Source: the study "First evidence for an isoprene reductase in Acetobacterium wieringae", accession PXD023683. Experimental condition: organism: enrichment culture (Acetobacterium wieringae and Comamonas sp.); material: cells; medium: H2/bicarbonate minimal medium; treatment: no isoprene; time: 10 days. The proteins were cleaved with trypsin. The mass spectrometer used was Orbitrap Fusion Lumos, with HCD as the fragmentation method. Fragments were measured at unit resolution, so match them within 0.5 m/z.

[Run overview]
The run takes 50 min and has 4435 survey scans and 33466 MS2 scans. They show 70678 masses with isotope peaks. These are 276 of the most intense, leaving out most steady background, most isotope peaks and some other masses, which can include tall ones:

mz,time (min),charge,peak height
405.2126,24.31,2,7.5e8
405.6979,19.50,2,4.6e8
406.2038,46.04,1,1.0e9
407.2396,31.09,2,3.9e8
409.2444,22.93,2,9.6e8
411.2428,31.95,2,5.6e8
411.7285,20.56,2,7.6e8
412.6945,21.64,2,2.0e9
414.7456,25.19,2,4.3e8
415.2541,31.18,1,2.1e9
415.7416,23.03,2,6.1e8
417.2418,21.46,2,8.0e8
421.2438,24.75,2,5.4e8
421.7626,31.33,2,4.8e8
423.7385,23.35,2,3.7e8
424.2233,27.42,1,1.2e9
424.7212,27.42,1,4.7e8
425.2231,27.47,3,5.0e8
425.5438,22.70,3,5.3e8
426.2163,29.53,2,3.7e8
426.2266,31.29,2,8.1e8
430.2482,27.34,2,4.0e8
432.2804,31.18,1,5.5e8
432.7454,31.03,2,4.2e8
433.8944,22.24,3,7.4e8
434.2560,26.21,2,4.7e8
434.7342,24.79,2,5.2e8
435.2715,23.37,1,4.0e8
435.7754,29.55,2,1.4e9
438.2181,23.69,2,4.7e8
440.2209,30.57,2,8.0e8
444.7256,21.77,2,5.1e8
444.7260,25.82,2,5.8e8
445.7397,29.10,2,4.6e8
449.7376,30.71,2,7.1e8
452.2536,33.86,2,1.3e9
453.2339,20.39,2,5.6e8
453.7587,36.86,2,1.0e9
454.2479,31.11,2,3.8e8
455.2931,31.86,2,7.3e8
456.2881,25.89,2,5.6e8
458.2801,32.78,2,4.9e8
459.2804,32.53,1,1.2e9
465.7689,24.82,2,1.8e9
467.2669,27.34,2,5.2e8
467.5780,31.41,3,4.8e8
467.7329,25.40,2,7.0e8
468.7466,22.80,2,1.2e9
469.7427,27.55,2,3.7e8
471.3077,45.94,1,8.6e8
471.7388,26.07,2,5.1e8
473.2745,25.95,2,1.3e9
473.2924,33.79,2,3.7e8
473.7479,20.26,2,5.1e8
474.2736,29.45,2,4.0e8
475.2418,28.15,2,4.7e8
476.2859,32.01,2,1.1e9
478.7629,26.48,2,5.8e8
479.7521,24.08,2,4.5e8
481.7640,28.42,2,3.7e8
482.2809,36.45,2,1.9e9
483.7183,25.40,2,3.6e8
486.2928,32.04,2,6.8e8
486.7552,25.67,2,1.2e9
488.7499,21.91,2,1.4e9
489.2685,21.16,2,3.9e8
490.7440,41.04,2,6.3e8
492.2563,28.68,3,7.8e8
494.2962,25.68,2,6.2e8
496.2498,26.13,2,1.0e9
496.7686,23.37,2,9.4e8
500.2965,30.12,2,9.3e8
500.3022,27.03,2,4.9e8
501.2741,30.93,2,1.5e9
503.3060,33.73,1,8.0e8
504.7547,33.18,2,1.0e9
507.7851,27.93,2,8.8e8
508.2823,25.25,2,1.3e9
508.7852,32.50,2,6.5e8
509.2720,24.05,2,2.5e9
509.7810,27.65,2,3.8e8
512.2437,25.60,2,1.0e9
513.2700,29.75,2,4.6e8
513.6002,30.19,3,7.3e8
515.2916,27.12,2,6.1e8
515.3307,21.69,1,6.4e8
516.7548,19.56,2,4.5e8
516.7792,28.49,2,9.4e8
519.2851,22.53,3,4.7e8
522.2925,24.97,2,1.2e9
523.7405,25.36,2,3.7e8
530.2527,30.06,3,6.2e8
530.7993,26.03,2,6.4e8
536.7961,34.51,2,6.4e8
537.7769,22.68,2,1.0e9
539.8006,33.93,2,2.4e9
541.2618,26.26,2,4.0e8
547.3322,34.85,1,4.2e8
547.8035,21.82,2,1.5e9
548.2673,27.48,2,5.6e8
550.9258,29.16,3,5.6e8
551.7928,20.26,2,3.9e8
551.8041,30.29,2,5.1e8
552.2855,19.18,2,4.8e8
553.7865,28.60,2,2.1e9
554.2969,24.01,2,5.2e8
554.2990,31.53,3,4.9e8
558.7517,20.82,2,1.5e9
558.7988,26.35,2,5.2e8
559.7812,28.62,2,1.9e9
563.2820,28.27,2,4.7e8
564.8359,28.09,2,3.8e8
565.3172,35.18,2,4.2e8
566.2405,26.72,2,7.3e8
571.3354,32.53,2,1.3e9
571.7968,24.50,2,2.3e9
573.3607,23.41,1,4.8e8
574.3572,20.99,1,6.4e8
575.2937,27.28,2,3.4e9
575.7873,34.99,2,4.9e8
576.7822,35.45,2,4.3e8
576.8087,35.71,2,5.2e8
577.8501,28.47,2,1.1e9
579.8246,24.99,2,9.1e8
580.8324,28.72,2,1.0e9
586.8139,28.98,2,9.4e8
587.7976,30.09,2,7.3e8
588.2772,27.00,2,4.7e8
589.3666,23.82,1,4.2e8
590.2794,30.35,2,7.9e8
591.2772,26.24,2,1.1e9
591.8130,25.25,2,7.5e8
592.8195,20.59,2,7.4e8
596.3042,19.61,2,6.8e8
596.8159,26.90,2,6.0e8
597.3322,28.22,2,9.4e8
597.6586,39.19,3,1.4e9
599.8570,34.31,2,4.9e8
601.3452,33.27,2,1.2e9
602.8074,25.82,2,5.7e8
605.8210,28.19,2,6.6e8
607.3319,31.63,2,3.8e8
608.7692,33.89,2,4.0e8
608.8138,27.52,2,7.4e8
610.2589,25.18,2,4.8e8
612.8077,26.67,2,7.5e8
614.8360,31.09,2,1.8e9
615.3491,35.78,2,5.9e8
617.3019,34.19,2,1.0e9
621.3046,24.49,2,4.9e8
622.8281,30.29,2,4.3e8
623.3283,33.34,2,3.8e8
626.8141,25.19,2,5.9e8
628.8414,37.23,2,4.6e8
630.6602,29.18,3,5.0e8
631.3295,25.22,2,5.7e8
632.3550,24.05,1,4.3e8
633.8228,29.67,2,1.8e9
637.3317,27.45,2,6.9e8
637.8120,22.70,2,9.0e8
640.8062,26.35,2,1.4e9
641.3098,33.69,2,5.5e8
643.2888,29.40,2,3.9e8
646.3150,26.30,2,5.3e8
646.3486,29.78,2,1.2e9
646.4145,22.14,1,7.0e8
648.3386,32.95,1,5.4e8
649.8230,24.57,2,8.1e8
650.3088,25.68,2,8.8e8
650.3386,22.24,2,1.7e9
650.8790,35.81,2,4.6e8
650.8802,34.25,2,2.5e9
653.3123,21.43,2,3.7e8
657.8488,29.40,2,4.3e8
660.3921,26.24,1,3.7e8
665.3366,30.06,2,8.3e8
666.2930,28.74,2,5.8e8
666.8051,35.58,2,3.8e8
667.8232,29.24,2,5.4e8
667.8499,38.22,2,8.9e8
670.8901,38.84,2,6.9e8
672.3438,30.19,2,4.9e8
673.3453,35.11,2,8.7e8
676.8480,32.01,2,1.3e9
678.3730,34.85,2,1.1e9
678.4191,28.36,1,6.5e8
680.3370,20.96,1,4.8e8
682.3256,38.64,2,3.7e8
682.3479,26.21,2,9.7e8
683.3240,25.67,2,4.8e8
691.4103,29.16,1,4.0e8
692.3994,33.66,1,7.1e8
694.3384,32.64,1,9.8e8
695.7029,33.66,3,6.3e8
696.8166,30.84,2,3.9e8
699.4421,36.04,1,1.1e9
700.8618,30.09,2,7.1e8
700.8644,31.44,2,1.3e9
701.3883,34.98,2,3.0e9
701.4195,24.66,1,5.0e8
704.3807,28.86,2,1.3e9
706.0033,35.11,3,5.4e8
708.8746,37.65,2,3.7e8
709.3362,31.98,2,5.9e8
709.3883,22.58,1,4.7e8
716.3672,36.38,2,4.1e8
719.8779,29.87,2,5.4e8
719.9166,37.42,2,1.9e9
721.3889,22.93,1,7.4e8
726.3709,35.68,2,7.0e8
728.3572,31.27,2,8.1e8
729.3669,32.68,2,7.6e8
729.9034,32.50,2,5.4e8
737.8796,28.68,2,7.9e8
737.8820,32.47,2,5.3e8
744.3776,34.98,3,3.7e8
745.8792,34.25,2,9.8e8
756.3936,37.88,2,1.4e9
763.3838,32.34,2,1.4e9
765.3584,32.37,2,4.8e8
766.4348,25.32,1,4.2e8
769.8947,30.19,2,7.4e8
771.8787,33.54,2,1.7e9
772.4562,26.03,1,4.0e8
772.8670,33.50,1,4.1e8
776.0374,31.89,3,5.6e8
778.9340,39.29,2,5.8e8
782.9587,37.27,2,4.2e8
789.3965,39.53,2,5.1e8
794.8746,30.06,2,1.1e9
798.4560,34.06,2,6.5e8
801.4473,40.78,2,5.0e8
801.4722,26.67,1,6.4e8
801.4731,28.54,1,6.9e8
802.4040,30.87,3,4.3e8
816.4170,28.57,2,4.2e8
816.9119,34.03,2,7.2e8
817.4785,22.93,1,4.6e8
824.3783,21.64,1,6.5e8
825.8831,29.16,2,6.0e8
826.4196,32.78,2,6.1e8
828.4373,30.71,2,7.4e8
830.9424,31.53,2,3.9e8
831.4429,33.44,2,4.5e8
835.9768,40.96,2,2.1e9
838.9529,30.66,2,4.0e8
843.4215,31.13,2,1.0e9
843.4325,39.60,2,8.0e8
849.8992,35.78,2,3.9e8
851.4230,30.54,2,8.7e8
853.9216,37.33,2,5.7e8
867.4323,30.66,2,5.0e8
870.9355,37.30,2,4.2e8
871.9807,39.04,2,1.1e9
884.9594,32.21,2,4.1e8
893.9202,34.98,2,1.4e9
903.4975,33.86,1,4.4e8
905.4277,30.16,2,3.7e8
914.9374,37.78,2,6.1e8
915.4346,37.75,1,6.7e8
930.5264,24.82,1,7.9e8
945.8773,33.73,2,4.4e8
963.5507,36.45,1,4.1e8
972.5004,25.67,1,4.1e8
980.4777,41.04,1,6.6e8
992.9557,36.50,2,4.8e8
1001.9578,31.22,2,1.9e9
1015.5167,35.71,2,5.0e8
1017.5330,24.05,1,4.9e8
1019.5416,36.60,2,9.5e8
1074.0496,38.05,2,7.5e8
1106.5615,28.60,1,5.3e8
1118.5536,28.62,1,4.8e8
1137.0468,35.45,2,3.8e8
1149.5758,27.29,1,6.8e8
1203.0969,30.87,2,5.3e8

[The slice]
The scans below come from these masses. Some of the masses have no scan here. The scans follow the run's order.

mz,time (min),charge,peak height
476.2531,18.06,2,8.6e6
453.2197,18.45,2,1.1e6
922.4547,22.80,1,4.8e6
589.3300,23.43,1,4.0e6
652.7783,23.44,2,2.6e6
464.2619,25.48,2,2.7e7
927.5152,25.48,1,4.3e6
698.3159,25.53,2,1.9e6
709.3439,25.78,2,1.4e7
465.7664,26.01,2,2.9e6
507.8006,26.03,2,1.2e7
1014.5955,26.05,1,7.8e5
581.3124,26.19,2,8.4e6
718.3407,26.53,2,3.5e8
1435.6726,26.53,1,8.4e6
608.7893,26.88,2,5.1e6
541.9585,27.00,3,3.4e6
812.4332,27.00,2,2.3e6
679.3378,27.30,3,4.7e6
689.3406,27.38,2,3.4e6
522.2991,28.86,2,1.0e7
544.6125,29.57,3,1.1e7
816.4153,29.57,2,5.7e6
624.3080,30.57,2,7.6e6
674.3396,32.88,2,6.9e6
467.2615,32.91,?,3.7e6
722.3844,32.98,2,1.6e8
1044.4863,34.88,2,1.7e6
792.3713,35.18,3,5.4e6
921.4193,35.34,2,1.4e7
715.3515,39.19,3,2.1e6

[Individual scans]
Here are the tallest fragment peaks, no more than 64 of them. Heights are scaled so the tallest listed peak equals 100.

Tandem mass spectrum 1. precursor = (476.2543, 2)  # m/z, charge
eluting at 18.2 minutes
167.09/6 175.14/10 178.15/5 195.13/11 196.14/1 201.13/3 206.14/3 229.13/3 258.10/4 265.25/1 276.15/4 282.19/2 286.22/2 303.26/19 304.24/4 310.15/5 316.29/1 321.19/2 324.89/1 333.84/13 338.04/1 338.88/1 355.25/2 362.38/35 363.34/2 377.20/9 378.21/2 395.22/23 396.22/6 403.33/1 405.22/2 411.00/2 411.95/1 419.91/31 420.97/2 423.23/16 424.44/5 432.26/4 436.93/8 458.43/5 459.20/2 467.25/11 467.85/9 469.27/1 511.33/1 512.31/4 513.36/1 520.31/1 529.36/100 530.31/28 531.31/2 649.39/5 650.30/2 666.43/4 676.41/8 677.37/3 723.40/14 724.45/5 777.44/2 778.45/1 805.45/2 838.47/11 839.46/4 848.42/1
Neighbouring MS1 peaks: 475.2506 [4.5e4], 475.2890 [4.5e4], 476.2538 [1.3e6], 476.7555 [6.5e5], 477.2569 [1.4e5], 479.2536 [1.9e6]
Identified fragments:
y1: 175.14
y2: 303.26
y3: 432.26
y4: 529.36
y5: 666.43
y5++: 333.84
y6: 723.40
y6++: 362.38
y7: 838.47
y7++: 419.91
b2: 229.13
b4: 423.23
b5: 520.31
b7: 777.44
y4-NH3: 512.31
b4-H2O: 405.22
a2: 201.13
a3: 258.10
a4: 395.22
prec-H2O++: 467.25
y4-NH3 13C: 513.36
y4 13C: 530.31
y6 13C: 724.45
y7 13C: 839.46
Putative peptide: LN(deam)GHPEKR
Confidence: secure, 99%

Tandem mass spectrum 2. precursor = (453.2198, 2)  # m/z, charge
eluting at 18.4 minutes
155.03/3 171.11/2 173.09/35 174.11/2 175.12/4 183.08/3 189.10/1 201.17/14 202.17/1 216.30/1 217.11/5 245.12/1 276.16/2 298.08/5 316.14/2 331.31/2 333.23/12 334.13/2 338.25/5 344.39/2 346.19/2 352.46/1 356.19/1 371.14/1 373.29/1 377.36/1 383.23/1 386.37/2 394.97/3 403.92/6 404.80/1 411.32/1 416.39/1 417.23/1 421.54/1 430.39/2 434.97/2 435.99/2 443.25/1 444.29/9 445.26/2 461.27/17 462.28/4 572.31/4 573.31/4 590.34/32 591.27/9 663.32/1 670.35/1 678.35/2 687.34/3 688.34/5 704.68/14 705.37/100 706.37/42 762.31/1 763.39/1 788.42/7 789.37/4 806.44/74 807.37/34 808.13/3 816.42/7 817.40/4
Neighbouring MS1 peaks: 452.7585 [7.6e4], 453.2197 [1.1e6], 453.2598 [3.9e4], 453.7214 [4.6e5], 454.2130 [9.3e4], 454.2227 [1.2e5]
Identified fragments:
y1: 175.12
y3: 333.23
y4: 461.27
y5: 590.34
y6: 705.37
y7: 806.44
y7++: 403.92
b2: 201.17
b3: 316.14
y5-H2O: 572.31
y6-H2O: 687.34
y6-NH3: 688.34
y7-H2O: 788.42
b2-H2O: 183.08
b3-H2O: 298.08
a2: 173.09
y4 13C: 462.28
y5 13C: 591.27
y6 13C: 706.37
y7 13C: 807.37
Putative peptide: VTDEQGTR
Confidence: secure, 99%

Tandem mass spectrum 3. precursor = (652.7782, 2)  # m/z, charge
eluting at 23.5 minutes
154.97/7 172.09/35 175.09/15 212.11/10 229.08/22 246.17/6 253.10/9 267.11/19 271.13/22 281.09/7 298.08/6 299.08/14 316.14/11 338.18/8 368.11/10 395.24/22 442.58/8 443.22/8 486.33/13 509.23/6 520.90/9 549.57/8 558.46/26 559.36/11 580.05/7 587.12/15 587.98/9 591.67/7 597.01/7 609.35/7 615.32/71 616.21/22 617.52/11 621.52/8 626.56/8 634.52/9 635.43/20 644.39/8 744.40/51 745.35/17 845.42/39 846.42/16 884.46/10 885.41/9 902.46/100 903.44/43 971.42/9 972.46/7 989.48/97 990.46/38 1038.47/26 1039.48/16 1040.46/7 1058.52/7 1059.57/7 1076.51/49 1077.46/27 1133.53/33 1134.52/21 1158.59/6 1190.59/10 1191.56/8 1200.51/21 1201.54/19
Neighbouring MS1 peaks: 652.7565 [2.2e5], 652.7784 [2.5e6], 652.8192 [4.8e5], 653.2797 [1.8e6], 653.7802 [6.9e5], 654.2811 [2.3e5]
Identified fragments:
y1: 175.09
y2: 338.18
y3: 395.24
y5: 615.32
y6: 744.40
y7: 845.42
y8: 902.46
y9: 989.48
y10: 1076.51
y11: 1133.53
y12: 1190.59
b2: 172.09
b3: 229.08
b4: 316.14
y8-H2O: 884.46
y9-H2O: 971.42
y10-H2O: 1058.52
y10-NH3: 1059.57
b2-NH3: 154.97
b3-NH3: 212.11
b4-H2O: 298.08
b4-NH3: 299.08
b6-NH3: 443.22
y11-H2O++ or y4: 558.46
y5 13C: 616.21
y6 13C: 745.35
y7 13C: 846.42
y8 13C: 903.44
y9 13C: 990.46
y10 13C: 1077.46
y11 13C: 1134.52
y12 13C: 1191.56
Putative peptide: NGGSSGTEGYGYR
Confidence: secure, 99%

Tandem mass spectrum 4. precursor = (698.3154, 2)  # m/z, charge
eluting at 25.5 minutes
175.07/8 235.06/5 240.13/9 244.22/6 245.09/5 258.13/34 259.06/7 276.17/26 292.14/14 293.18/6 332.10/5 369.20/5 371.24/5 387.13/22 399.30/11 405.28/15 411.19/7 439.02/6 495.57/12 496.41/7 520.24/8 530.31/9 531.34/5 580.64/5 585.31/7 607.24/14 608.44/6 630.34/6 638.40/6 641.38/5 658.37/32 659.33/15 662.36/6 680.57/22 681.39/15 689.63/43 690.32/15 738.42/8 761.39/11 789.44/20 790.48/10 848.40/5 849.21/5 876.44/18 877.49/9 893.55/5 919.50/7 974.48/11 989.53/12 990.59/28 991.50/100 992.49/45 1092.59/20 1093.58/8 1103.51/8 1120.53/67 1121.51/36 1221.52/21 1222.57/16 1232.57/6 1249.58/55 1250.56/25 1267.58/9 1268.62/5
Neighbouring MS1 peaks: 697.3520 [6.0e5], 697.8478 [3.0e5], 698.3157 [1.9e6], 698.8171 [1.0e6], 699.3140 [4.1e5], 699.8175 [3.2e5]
Identified fragments:
y2: 276.17
y3: 405.28
y4: 520.24
y5: 607.24
y6: 738.42
b3: 399.30
b4: 530.31
b5: 658.37
b6: 789.44
b7: 876.44
b8: 991.50
b9: 1120.53
b10: 1249.58
y7-H2O: 848.40
b5-NH3: 641.38
b8-NH3: 974.48
b9-NH3: 1103.51
b10-NH3: 1232.57
a3: 371.24
a5: 630.34
a6: 761.39
y10-H2O or a10: 1221.52
prec-H2O++: 689.63
y5 13C: 608.44
b5 13C: 659.33
b6 13C: 790.48
b7 13C: 877.49
b8 13C: 992.49
b9 13C: 1121.51
b10 13C: 1250.56
Putative peptide: RIEMQMSDEEK
Confidence: secure, 99%

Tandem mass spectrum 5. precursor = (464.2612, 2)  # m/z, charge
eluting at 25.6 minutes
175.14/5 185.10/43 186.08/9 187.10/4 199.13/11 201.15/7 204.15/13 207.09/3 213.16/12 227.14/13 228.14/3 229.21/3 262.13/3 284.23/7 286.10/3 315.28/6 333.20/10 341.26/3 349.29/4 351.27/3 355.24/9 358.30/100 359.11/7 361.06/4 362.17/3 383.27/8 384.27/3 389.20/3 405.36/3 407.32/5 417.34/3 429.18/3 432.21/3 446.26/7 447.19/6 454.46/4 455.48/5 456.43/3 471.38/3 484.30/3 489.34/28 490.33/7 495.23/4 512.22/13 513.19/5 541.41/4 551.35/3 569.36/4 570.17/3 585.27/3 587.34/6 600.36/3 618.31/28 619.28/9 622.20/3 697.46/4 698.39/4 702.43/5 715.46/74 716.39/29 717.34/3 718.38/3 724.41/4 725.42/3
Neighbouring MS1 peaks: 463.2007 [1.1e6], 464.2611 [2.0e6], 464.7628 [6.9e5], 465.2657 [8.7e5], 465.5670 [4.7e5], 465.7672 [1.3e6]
Identified fragments:
y2: 204.15
y3: 333.20
y4: 432.21
y5: 489.34
y6: 618.31
y7: 715.46
y7++: 358.30
b2: 213.16
b7: 724.41
y6-H2O: 600.36
y7-H2O: 697.46
a2: 185.10
y5 13C: 490.33
y6 13C: 619.28
y7 13C: 716.39
Putative peptide: LVPEGVEGK
Confidence: secure, 99%

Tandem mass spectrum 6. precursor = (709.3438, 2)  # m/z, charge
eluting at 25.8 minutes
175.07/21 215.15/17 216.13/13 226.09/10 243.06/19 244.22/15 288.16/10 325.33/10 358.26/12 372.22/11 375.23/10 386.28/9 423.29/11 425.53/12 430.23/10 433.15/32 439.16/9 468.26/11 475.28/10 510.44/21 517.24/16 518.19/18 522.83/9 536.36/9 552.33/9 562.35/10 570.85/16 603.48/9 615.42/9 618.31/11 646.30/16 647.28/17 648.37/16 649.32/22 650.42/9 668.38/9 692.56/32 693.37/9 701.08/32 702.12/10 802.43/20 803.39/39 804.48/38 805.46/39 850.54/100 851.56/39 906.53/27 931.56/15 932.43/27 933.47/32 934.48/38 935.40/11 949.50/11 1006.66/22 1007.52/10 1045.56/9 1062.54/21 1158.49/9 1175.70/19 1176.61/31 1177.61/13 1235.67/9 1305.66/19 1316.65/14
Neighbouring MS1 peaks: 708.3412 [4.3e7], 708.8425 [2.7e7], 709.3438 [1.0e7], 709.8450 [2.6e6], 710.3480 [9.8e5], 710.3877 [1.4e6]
Identified fragments: -
Putative peptide: unassigned

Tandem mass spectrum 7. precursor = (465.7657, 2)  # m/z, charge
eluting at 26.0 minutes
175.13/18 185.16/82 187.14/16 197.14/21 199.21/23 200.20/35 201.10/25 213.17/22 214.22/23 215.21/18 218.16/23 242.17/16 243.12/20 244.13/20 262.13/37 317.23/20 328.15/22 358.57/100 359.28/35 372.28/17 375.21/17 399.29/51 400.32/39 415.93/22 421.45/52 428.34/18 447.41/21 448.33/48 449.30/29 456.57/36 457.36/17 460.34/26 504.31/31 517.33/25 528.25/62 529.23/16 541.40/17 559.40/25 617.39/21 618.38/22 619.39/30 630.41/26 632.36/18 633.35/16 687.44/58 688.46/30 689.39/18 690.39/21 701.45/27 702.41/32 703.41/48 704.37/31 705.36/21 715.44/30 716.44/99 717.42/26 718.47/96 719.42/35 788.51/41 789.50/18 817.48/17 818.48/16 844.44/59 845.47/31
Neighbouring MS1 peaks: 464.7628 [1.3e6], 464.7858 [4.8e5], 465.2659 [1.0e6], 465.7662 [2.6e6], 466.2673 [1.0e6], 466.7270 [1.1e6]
Identified fragments: -
Putative peptide: not identified

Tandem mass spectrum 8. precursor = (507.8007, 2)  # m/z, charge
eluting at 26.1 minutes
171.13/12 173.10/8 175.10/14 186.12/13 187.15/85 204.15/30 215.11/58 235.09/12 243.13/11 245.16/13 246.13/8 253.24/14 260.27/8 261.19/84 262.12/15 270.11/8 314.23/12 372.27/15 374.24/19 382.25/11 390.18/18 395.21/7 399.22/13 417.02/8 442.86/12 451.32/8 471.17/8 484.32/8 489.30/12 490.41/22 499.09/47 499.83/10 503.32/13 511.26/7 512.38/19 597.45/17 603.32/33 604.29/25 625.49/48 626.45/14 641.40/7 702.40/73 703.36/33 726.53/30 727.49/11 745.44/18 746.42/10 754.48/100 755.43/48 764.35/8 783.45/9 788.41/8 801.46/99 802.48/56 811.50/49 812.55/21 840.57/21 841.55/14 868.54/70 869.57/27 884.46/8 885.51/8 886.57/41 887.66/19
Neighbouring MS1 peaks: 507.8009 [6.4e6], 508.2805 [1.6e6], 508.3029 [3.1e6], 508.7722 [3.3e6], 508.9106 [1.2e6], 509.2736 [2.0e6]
Identified fragments:
y2: 204.15
y3: 261.19
y4: 390.18
y5: 503.32
y7: 745.44
y8++: 451.32
b2: 270.11
b3: 399.22
b4: 512.38
b5: 625.49
b6: 754.48
b7: 811.50
b8: 868.54
y2-H2O: 186.12
y3-H2O: 243.13
y8-NH3: 884.46
b2-NH3: 253.24
b3-NH3: 382.25
a4: 484.32
a5: 597.45
a8: 840.57
prec-H2O++: 499.09
b5 13C: 626.45
y7 13C: 746.42
b6 13C: 755.43
b7 13C: 812.55
b8 13C: 869.57
Putative peptide: LREILEGGK
Confidence: secure, 99%

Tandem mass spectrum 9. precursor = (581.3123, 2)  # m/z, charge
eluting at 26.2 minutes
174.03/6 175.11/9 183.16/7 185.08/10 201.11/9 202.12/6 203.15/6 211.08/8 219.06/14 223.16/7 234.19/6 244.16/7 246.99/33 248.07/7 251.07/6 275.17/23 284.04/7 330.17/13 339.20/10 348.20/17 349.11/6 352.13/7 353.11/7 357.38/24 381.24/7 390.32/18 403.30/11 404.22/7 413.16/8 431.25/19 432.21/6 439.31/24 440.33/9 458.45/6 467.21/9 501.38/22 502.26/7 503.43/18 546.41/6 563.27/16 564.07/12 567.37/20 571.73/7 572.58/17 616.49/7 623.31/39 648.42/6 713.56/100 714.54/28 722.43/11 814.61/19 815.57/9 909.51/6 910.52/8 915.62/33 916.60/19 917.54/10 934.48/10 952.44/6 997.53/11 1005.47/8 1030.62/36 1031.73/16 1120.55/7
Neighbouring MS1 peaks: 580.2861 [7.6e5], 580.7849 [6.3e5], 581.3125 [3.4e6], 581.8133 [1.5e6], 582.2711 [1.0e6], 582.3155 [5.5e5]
Identified fragments:
y2: 275.17
y3: 390.32
y4: 503.43
y5: 616.49
y6: 713.56
y6++: 357.38
y7: 814.61
y8: 915.62
y8++: 458.45
y9: 1030.62
b2: 246.99
b3: 348.20
b5: 546.41
b3-H2O: 330.17
b4-H2O: 431.25
b9-H2O: 997.53
a2: 219.06
prec-H2O++: 572.58
y6 13C: 714.54
y7 13C: 815.57
y8 13C: 916.60
y9 13C: 1031.73
Putative peptide: MDTTPIIDKK
Confidence: secure, 99%

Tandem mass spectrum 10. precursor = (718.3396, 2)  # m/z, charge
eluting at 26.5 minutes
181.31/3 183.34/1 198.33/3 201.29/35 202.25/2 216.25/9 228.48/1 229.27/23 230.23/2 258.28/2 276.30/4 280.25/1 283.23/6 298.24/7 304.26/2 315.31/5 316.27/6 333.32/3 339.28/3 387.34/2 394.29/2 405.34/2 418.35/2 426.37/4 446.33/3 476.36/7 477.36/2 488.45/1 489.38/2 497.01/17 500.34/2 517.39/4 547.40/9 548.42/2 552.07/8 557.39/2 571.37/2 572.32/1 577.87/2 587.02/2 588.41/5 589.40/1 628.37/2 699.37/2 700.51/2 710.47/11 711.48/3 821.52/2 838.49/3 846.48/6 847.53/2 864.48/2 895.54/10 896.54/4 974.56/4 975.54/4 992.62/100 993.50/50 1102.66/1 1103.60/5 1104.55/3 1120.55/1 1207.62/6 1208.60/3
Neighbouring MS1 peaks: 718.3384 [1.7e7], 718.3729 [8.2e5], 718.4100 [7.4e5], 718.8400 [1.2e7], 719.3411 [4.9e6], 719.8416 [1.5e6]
Identified fragments:
y2: 276.30
y3: 405.34
y4: 476.36
y5: 547.40
y6: 710.47
y7: 838.49
y8: 895.54
y9: 992.62
y9++: 497.01
y11: 1207.62
b2: 229.27
b3: 316.27
y2-H2O: 258.28
y3-H2O: 387.34
y9-H2O: 974.56
y10-H2O: 1102.66
y10-NH3: 1103.60
y10-H2O++: 552.07
b3-H2O: 298.24
b4-H2O: 426.37
a2: 201.29
y4 13C: 477.36
y5 13C: 548.42
y6 13C: 711.48
y8 13C: 896.54
y9 13C: 993.50
y10-NH3 13C: 1104.55
y11 13C: 1208.60
Putative peptide: DLSQPGQYAAEEK
Confidence: secure, 99%

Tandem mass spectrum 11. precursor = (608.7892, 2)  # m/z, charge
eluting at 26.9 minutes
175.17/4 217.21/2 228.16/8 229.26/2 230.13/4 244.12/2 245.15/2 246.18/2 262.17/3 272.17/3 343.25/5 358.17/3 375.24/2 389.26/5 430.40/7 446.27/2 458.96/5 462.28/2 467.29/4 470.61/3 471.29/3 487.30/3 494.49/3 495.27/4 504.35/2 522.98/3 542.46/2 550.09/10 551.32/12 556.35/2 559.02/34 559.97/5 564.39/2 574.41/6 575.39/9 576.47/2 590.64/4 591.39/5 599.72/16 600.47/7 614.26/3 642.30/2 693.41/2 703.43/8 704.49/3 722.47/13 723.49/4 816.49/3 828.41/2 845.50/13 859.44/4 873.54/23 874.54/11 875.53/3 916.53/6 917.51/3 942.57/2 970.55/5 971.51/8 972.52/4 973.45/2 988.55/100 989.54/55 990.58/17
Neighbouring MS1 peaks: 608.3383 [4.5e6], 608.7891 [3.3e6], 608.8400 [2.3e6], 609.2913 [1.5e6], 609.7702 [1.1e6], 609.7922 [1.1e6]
Identified fragments:
y1: 175.17
y3: 389.26
y4: 504.35
y5: 575.39
y6: 722.47
y7: 859.44
y8: 916.53
y11++: 551.32
b3: 230.13
b5: 358.17
b6: 495.27
b7: 642.30
b9: 828.41
y4-NH3: 487.30
y9-NH3: 970.55
a6: 467.29
prec-H2O++: 599.72
y5 13C: 576.47
y6 13C: 723.49
y8 13C: 917.51
Putative peptide: DGGAGHFADTIR
Confidence: secure, 99%

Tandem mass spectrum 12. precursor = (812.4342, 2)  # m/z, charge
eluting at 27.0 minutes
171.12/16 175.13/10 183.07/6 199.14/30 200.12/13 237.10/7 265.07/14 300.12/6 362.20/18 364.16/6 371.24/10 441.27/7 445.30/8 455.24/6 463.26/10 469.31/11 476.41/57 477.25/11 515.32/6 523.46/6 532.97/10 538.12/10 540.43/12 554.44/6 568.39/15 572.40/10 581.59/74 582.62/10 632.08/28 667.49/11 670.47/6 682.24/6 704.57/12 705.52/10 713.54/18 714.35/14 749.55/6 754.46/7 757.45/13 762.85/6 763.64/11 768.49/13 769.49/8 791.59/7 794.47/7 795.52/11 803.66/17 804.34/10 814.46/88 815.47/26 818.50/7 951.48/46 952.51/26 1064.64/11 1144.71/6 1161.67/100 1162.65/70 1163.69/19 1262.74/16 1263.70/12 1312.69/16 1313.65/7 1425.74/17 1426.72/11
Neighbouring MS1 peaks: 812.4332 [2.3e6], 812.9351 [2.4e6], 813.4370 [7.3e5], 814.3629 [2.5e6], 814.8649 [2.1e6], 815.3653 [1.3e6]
Identified fragments:
y1: 175.13
y3: 371.24
y6: 670.47
y7: 757.45
y8: 814.46
y9: 951.48
y9++: 476.41
y10: 1064.64
y10++: 532.97
y11: 1161.67
y11++: 581.59
y12: 1262.74
y12++: 632.08
y13: 1425.74
y13++: 713.54
y14++: 762.85
b2: 199.14
b3: 362.20
b4: 463.26
y11-NH3: 1144.71
y11-H2O++: 572.40
y13-H2O++: 704.57
b4-H2O: 445.30
a2: 171.12
prec-H2O++: 803.66
y8 13C: 815.47
y9 13C: 952.51
y11 13C: 1162.65
y12 13C: 1263.70
y13 13C: 1426.72
Putative peptide: VVYTPLHGSGNQPVR
Confidence: secure, 99%

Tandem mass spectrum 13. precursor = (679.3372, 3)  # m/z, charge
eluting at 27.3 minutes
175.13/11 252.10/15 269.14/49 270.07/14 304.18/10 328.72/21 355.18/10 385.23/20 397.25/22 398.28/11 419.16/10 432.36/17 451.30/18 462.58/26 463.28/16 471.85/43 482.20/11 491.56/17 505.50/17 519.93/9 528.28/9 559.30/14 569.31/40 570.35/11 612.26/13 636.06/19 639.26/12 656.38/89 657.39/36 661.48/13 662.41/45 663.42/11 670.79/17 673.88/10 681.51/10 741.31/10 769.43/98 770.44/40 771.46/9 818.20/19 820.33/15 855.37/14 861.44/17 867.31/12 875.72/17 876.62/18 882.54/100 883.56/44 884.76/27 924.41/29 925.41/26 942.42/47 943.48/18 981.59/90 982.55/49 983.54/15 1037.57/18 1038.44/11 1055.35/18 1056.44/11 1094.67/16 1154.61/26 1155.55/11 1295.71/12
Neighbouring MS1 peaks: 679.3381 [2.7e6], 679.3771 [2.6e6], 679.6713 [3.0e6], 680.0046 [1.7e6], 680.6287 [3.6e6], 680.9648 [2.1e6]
Identified fragments:
y1: 175.13
y2: 304.18
y3: 432.36
y4: 569.31
y5: 656.38
y5++: 328.72
y6: 769.43
y6++: 385.23
y7: 882.54
y8: 981.59
y8++: 491.56
y9: 1094.67
y11: 1295.71
y14++: 820.33
b2: 269.14
b3: 397.25
b5: 612.26
b6: 741.31
b7: 855.37
b8: 942.42
b8++: 471.85
b9: 1055.35
b9++: 528.28
b10: 1154.61
b15++: 867.31
b8-H2O: 924.41
y4 13C: 570.35
y5 13C: 657.39
y6 13C: 770.44
y7 13C: 883.56
b8 13C: 943.48
y8 13C: 982.55
b9 13C: 1056.44
b10 13C: 1155.55
Putative peptide: MHQSQENSIVIISHQER
Confidence: secure, 99%

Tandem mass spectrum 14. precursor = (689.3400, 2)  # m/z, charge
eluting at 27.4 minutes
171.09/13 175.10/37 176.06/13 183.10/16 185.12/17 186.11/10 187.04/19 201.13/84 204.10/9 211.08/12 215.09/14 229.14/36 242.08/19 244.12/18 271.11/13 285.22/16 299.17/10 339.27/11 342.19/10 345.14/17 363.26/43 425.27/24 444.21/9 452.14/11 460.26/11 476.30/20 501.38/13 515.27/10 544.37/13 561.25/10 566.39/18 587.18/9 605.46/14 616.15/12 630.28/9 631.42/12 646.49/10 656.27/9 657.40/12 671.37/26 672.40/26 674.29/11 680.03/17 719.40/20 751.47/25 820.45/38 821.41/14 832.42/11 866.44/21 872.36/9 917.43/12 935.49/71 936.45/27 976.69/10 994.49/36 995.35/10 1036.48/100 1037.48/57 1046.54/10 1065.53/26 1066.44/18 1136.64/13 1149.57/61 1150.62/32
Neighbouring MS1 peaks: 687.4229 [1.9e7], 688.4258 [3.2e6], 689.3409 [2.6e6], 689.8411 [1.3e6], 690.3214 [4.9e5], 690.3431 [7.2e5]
Identified fragments:
y3: 363.26
y4: 476.30
y5: 605.46
y6: 719.40
y7: 820.45
y8: 935.49
y9: 1036.48
y10: 1149.57
b2: 229.14
b3: 342.19
y8-H2O: 917.43
b2-H2O: 211.08
b4-H2O: 425.27
a2: 201.13
y7 13C: 821.41
y8 13C: 936.45
y9 13C: 1037.48
y10 13C: 1150.62
Putative peptide: EVLTDTNEISEK
Confidence: secure, 99%

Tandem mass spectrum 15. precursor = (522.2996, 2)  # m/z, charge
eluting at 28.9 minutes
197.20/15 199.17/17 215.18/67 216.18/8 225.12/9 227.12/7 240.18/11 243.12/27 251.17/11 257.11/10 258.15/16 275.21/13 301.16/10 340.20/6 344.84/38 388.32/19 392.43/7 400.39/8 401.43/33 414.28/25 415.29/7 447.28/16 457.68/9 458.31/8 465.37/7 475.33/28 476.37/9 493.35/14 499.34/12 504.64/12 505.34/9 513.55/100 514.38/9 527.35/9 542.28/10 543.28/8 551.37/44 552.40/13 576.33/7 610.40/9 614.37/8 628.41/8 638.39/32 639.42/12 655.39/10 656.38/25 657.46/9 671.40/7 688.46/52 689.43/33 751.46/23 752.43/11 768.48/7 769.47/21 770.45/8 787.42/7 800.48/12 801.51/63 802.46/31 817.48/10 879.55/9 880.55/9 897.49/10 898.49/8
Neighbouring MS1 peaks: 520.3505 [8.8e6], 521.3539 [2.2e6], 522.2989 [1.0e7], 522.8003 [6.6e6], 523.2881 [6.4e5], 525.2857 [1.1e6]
Identified fragments:
y2: 275.21
y3: 388.32
y4: 551.37
y5: 688.46
y5++: 344.84
y6: 801.51
y6++: 401.43
b2: 243.12
b4: 493.35
b5: 656.38
b6: 769.47
b7: 897.49
y2-H2O: 257.11
y2-NH3: 258.15
y5-NH3: 671.40
b2-H2O: 225.12
b4-H2O: 475.33
b5-H2O: 638.39
b6-H2O: 751.46
b7-H2O: 879.55
a2: 215.18
a4: 465.37
a5: 628.41
prec-H2O++: 513.55
b4-H2O 13C: 476.37
y4 13C: 552.40
b5-H2O 13C: 639.42
b5 13C: 657.46
b6-H2O 13C: 752.43
b6 13C: 770.45
y6 13C: 802.46
Putative peptide: EILHYLQK
Confidence: secure, 99%

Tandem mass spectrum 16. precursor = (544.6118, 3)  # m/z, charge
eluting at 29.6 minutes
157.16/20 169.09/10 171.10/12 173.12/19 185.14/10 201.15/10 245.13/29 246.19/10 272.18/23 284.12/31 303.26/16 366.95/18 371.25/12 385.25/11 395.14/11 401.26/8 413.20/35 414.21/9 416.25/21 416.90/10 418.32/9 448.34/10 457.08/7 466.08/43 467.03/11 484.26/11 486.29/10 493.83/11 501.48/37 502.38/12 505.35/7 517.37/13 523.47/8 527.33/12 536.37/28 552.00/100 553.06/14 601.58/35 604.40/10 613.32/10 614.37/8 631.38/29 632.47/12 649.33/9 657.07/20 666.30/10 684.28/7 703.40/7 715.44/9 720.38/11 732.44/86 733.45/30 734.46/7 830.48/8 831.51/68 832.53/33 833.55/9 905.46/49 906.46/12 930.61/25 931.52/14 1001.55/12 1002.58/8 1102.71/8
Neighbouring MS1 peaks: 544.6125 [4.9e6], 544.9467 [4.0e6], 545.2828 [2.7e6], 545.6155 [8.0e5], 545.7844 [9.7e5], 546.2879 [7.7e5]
Identified fragments:
y2: 303.26
y3: 418.32
y4: 517.37
y5: 631.38
y6: 732.44
y6++: 366.95
y7: 831.51
y7++: 416.25
y8: 930.61
y8++: 466.08
y10: 1102.71
y10++: 552.00
y11++: 601.58
y6-NH3: 715.44
b2-H2O: 169.09
b3-H2O: 284.12
b4-H2O: 413.20
b7-H2O: 684.28
y9++ or b10++: 501.48
b6-H2O or y5-H2O: 613.32
b10 or y9: 1001.55
b4-H2O 13C: 414.21
y5 13C: 632.47
y6 13C: 733.45
y7 13C: 832.53
y8 13C: 931.52
Putative peptide: EGDEVTAVVTNVDRK
Confidence: secure, 99%

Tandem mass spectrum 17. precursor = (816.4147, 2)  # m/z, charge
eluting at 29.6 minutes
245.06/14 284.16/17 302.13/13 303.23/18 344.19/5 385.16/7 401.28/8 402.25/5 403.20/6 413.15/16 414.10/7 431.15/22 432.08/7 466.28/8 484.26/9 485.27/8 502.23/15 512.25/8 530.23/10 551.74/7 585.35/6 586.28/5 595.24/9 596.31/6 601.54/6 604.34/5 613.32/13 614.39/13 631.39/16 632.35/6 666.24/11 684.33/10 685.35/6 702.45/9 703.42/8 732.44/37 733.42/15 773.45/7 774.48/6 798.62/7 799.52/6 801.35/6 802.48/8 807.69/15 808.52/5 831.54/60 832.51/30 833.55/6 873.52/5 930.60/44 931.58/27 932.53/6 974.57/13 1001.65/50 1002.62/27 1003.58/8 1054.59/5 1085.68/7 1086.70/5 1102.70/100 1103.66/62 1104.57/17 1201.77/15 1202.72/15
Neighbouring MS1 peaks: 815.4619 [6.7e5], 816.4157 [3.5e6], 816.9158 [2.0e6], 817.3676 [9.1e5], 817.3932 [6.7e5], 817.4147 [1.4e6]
The same neutral mass as scan 16, at another charge and at about the same time. Recurring here: that scan's y2, y6, y7, y8, y10 and y11++.
Identified fragments:
y2: 303.23
y6: 732.44
y7: 831.54
y8: 930.60
y9: 1001.65
y10: 1102.70
y11: 1201.77
y11++: 601.54
y12++: 666.24
b3: 302.13
b4: 431.15
b5: 530.23
b7: 702.45
b8: 801.35
y3-NH3: 401.28
y5-NH3: 614.39
y10-NH3: 1085.68
b3-H2O: 284.16
b4-H2O: 413.15
b5-H2O: 512.25
b6-H2O: 613.32
b7-H2O: 684.33
a4: 403.20
a5: 502.23
a8: 773.45
y5 or b6: 631.39
prec-H2O++: 807.69
b4 13C: 432.08
y6 13C: 733.42
y7 13C: 832.51
y8 13C: 931.58
y9 13C: 1002.62
y10-NH3 13C: 1086.70
y10 13C: 1103.66
Putative peptide: EGDEVTAVVTNVDRK
Confidence: secure, 99%

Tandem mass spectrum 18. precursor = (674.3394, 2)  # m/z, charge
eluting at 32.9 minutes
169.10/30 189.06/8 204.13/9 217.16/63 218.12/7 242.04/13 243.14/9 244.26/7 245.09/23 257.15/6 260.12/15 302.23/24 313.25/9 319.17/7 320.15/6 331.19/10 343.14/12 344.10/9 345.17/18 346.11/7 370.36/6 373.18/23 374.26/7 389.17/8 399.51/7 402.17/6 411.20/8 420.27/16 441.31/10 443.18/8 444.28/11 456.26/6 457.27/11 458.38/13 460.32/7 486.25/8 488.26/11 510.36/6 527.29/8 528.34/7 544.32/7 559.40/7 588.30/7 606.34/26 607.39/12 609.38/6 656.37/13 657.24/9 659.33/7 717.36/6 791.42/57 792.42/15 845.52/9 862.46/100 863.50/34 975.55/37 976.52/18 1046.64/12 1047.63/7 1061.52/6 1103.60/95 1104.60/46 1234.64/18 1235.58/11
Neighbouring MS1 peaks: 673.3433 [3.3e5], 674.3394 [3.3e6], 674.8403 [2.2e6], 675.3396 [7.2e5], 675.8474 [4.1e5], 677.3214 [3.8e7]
Identified fragments:
y2: 204.13
y3: 319.17
y4: 420.27
y5: 606.34
y7: 791.42
y8: 862.46
y9: 975.55
y9++: 488.26
y10: 1046.64
y11: 1103.60
y12: 1234.64
b2: 245.09
b3: 302.23
b4: 373.18
b5: 486.25
y4-H2O: 402.17
y5-H2O: 588.30
y6-NH3: 717.36
y8-NH3: 845.52
a2: 217.16
a4: 345.17
a5: 458.38
b4 13C: 374.26
y5 13C: 607.39
y7 13C: 792.42
y8 13C: 863.50
y9 13C: 976.52
y10 13C: 1047.63
y11 13C: 1104.60
y12 13C: 1235.58
Putative peptide: IMGAIAGQWTDGK
Confidence: secure, 99%

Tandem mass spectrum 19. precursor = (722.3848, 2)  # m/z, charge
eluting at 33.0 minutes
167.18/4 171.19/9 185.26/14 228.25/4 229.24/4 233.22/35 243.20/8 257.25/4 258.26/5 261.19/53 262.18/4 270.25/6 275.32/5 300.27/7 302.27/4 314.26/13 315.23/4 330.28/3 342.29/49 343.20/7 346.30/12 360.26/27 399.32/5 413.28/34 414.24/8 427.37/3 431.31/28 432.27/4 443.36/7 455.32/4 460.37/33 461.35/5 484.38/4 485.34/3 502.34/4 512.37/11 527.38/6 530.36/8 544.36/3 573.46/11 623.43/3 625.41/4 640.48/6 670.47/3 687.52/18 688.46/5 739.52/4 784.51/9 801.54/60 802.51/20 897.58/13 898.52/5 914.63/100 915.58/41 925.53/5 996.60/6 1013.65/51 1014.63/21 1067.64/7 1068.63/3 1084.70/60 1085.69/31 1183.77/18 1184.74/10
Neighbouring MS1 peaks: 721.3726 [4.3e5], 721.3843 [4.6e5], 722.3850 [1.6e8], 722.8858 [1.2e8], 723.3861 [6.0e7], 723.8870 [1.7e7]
Identified fragments:
y2: 275.32
y3: 346.30
y4: 460.37
y5: 573.46
y6: 687.52
y7: 801.54
y8: 914.63
y9: 1013.65
y10: 1084.70
y11: 1183.77
b2: 261.19
b3: 360.26
b4: 431.31
b5: 530.36
y2-H2O: 257.25
y2-NH3: 258.26
y4-NH3: 443.36
y6-NH3: 670.47
y7-NH3: 784.51
y8-NH3: 897.58
y9-NH3: 996.60
y10-NH3: 1067.64
b2-H2O: 243.20
b3-H2O: 342.29
b4-H2O: 413.28
b5-H2O: 512.37
b6-H2O: 625.41
b7-H2O: 739.52
a2: 233.22
a5: 502.34
b4 13C: 432.27
y4 13C: 461.35
y6 13C: 688.46
y7 13C: 802.51
y8-NH3 13C: 898.52
y8 13C: 915.58
y9 13C: 1014.63
y10-NH3 13C: 1068.63
y10 13C: 1085.69
y11 13C: 1184.74
Putative peptide: EMVAVLNNINAQK
Confidence: secure, 99%

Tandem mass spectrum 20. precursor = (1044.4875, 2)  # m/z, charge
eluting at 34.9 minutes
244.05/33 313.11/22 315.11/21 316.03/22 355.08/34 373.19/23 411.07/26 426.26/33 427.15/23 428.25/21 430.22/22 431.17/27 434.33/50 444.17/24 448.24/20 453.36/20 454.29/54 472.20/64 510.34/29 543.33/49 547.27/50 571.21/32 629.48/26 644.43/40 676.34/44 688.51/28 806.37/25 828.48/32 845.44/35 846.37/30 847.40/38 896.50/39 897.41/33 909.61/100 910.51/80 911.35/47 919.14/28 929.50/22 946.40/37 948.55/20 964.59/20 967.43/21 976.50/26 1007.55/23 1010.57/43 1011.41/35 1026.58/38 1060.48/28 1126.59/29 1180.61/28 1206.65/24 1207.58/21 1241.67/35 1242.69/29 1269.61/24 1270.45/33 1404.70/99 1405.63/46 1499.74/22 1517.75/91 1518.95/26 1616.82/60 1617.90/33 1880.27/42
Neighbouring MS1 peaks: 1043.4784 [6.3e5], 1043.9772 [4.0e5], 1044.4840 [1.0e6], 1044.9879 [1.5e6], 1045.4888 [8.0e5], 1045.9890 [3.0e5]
Identified fragments:
y4: 434.33
y5: 547.27
y6: 676.34
y8: 896.50
y10: 1126.59
y11: 1241.67
y12: 1404.70
y13: 1517.75
y14: 1616.82
b3: 316.03
b4: 373.19
b5: 472.20
b6: 571.21
b8: 847.40
y9-H2O: 1007.55
y13-H2O: 1499.74
b4-H2O: 355.08
b5-H2O: 454.29
a5: 444.17
a6: 543.33
y11 13C: 1242.69
y12 13C: 1405.63
y13 13C: 1518.95
y14 13C: 1617.90
Putative peptide: EDAGVVLYDTEGYEIGTEK
Confidence: secure, 99%

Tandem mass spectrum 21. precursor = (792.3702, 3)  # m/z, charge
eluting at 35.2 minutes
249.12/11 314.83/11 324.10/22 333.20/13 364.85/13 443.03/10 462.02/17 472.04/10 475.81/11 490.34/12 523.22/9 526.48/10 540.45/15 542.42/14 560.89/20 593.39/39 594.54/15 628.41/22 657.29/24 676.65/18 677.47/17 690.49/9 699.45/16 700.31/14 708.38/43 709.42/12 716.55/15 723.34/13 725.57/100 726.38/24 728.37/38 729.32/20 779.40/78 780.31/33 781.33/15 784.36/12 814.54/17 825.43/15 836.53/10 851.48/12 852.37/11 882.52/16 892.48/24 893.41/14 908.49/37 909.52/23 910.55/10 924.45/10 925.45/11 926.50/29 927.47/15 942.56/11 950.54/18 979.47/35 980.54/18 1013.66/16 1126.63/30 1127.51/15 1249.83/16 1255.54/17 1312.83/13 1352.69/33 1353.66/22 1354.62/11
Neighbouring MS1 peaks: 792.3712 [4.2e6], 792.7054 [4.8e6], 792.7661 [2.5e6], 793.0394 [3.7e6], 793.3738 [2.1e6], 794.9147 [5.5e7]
Identified fragments:
y3: 333.20
y5: 593.39
y6: 708.38
y7: 779.40
y8: 892.48
y9: 979.47
y9++: 490.34
y10: 1126.63
y11: 1255.54
y11++: 628.41
y12: 1352.69
y13++: 725.57
b4: 542.42
b5: 657.29
b6: 728.37
b6++: 364.85
b7: 825.43
b8: 926.50
b10++: 560.89
y13-H2O++: 716.55
a2: 249.12
b8-H2O or y17-H2O++: 908.49
y5 13C: 594.54
y6 13C: 709.42
b6 13C: 729.32
y7 13C: 780.31
y8 13C: 893.41
b8 13C: 927.47
y9 13C: 980.54
y10 13C: 1127.51
y12 13C: 1353.66
Putative peptide: YIQHDAPTPPEFSLADMEASR
Confidence: secure, 99%

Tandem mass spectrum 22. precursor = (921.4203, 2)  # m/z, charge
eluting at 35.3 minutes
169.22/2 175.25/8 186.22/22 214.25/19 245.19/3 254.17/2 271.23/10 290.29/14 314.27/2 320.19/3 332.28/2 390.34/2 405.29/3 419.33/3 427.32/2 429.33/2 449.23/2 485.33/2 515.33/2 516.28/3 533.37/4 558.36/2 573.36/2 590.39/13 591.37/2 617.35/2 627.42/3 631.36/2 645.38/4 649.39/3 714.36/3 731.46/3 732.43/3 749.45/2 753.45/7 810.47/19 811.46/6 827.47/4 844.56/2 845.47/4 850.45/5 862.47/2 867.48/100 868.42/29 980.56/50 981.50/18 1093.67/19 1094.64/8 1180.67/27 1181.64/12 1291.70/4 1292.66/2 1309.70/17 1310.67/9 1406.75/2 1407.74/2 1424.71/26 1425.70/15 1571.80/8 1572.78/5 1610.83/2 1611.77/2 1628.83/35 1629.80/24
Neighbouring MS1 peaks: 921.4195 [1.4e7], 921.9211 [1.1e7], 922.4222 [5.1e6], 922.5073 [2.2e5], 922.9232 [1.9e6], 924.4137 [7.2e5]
Identified fragments:
y1: 175.25
y2: 290.29
y3: 405.29
y5: 590.39
y6: 753.45
y7: 810.47
y8: 867.48
y9: 980.56
y10: 1093.67
y11: 1180.67
y13: 1424.71
y14: 1571.80
y15: 1628.83
b2: 214.25
b3: 271.23
b7: 749.45
b8: 862.47
y5-NH3: 573.36
y8-NH3: 850.45
y13-H2O: 1406.75
y15-H2O: 1610.83
b3-NH3: 254.17
b6-NH3: 645.38
b7-H2O: 731.46
b7-NH3: 732.43
b8-H2O: 844.56
b8-NH3: 845.47
a2: 186.22
a4: 390.34
y12 or b13: 1309.70
y5 13C: 591.37
y7 13C: 811.46
y8 13C: 868.42
y9 13C: 981.50
y10 13C: 1094.64
y11 13C: 1181.64
y13 13C: 1425.70
y14 13C: 1572.78
y15 13C: 1629.80
Putative peptide: NVGFDESLIGGYGQDDR
Confidence: secure, 99%

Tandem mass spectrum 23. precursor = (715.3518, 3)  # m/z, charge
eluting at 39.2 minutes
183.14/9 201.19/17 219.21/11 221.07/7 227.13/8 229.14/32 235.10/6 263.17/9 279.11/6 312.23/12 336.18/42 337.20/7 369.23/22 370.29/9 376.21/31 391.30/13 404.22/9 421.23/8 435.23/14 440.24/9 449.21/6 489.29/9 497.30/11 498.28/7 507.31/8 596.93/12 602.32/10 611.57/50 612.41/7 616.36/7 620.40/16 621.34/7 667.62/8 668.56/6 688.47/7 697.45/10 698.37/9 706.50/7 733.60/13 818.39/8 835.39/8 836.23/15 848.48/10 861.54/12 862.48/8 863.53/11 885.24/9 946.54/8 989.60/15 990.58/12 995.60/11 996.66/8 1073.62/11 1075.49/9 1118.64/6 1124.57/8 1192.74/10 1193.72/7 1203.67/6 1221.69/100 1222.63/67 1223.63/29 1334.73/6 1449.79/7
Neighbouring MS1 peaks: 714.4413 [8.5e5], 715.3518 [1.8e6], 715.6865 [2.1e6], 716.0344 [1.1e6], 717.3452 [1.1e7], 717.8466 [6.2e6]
Identified fragments:
y3: 404.22
y5: 620.40
y6: 733.60
y7: 848.48
y8: 995.60
y9: 1124.57
y10: 1221.69
y10++: 611.57
y11: 1334.73
y12: 1449.79
y14++: 835.39
y15++: 885.24
b2: 229.14
b3: 376.21
b12++: 706.50
y10-H2O: 1203.67
b12-H2O++: 697.45
a2: 201.19
y10-H2O++ or y5-H2O: 602.32
y5 13C: 621.34
y8 13C: 996.66
y10 13C: 1222.63
Putative peptide: IDFVGYDIPEFDITDKEK
Confidence: secure, 99%

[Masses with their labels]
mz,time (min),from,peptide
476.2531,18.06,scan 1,LN(deam)GHPEKR
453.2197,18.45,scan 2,VTDEQGTR
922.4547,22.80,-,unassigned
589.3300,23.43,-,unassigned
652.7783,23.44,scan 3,NGGSSGTEGYGYR
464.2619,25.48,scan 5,LVPEGVEGK
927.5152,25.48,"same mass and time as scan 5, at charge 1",LVPEGVEGK
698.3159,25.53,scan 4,RIEMQMSDEEK
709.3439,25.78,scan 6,unassigned
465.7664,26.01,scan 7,unassigned
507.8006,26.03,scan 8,LREILEGGK
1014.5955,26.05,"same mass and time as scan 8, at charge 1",LREILEGGK
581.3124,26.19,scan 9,MDTTPIIDKK
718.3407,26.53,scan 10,DLSQPGQYAAEEK
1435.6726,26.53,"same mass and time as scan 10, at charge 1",DLSQPGQYAAEEK
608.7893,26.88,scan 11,DGGAGHFADTIR
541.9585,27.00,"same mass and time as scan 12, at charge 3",VVYTPLHGSGNQPVR
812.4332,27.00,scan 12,VVYTPLHGSGNQPVR
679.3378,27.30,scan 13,MHQSQENSIVIISHQER
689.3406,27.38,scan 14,EVLTDTNEISEK
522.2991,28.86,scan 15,EILHYLQK
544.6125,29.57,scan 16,EGDEVTAVVTNVDRK
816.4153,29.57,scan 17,EGDEVTAVVTNVDRK
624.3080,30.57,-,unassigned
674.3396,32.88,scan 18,IMGAIAGQWTDGK
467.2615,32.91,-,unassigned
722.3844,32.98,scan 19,EMVAVLNNINAQK
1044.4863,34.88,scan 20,EDAGVVLYDTEGYEIGTEK
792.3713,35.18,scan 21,YIQHDAPTPPEFSLADMEASR
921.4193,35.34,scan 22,NVGFDESLIGGYGQDDR
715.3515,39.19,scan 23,IDFVGYDIPEFDITDKEK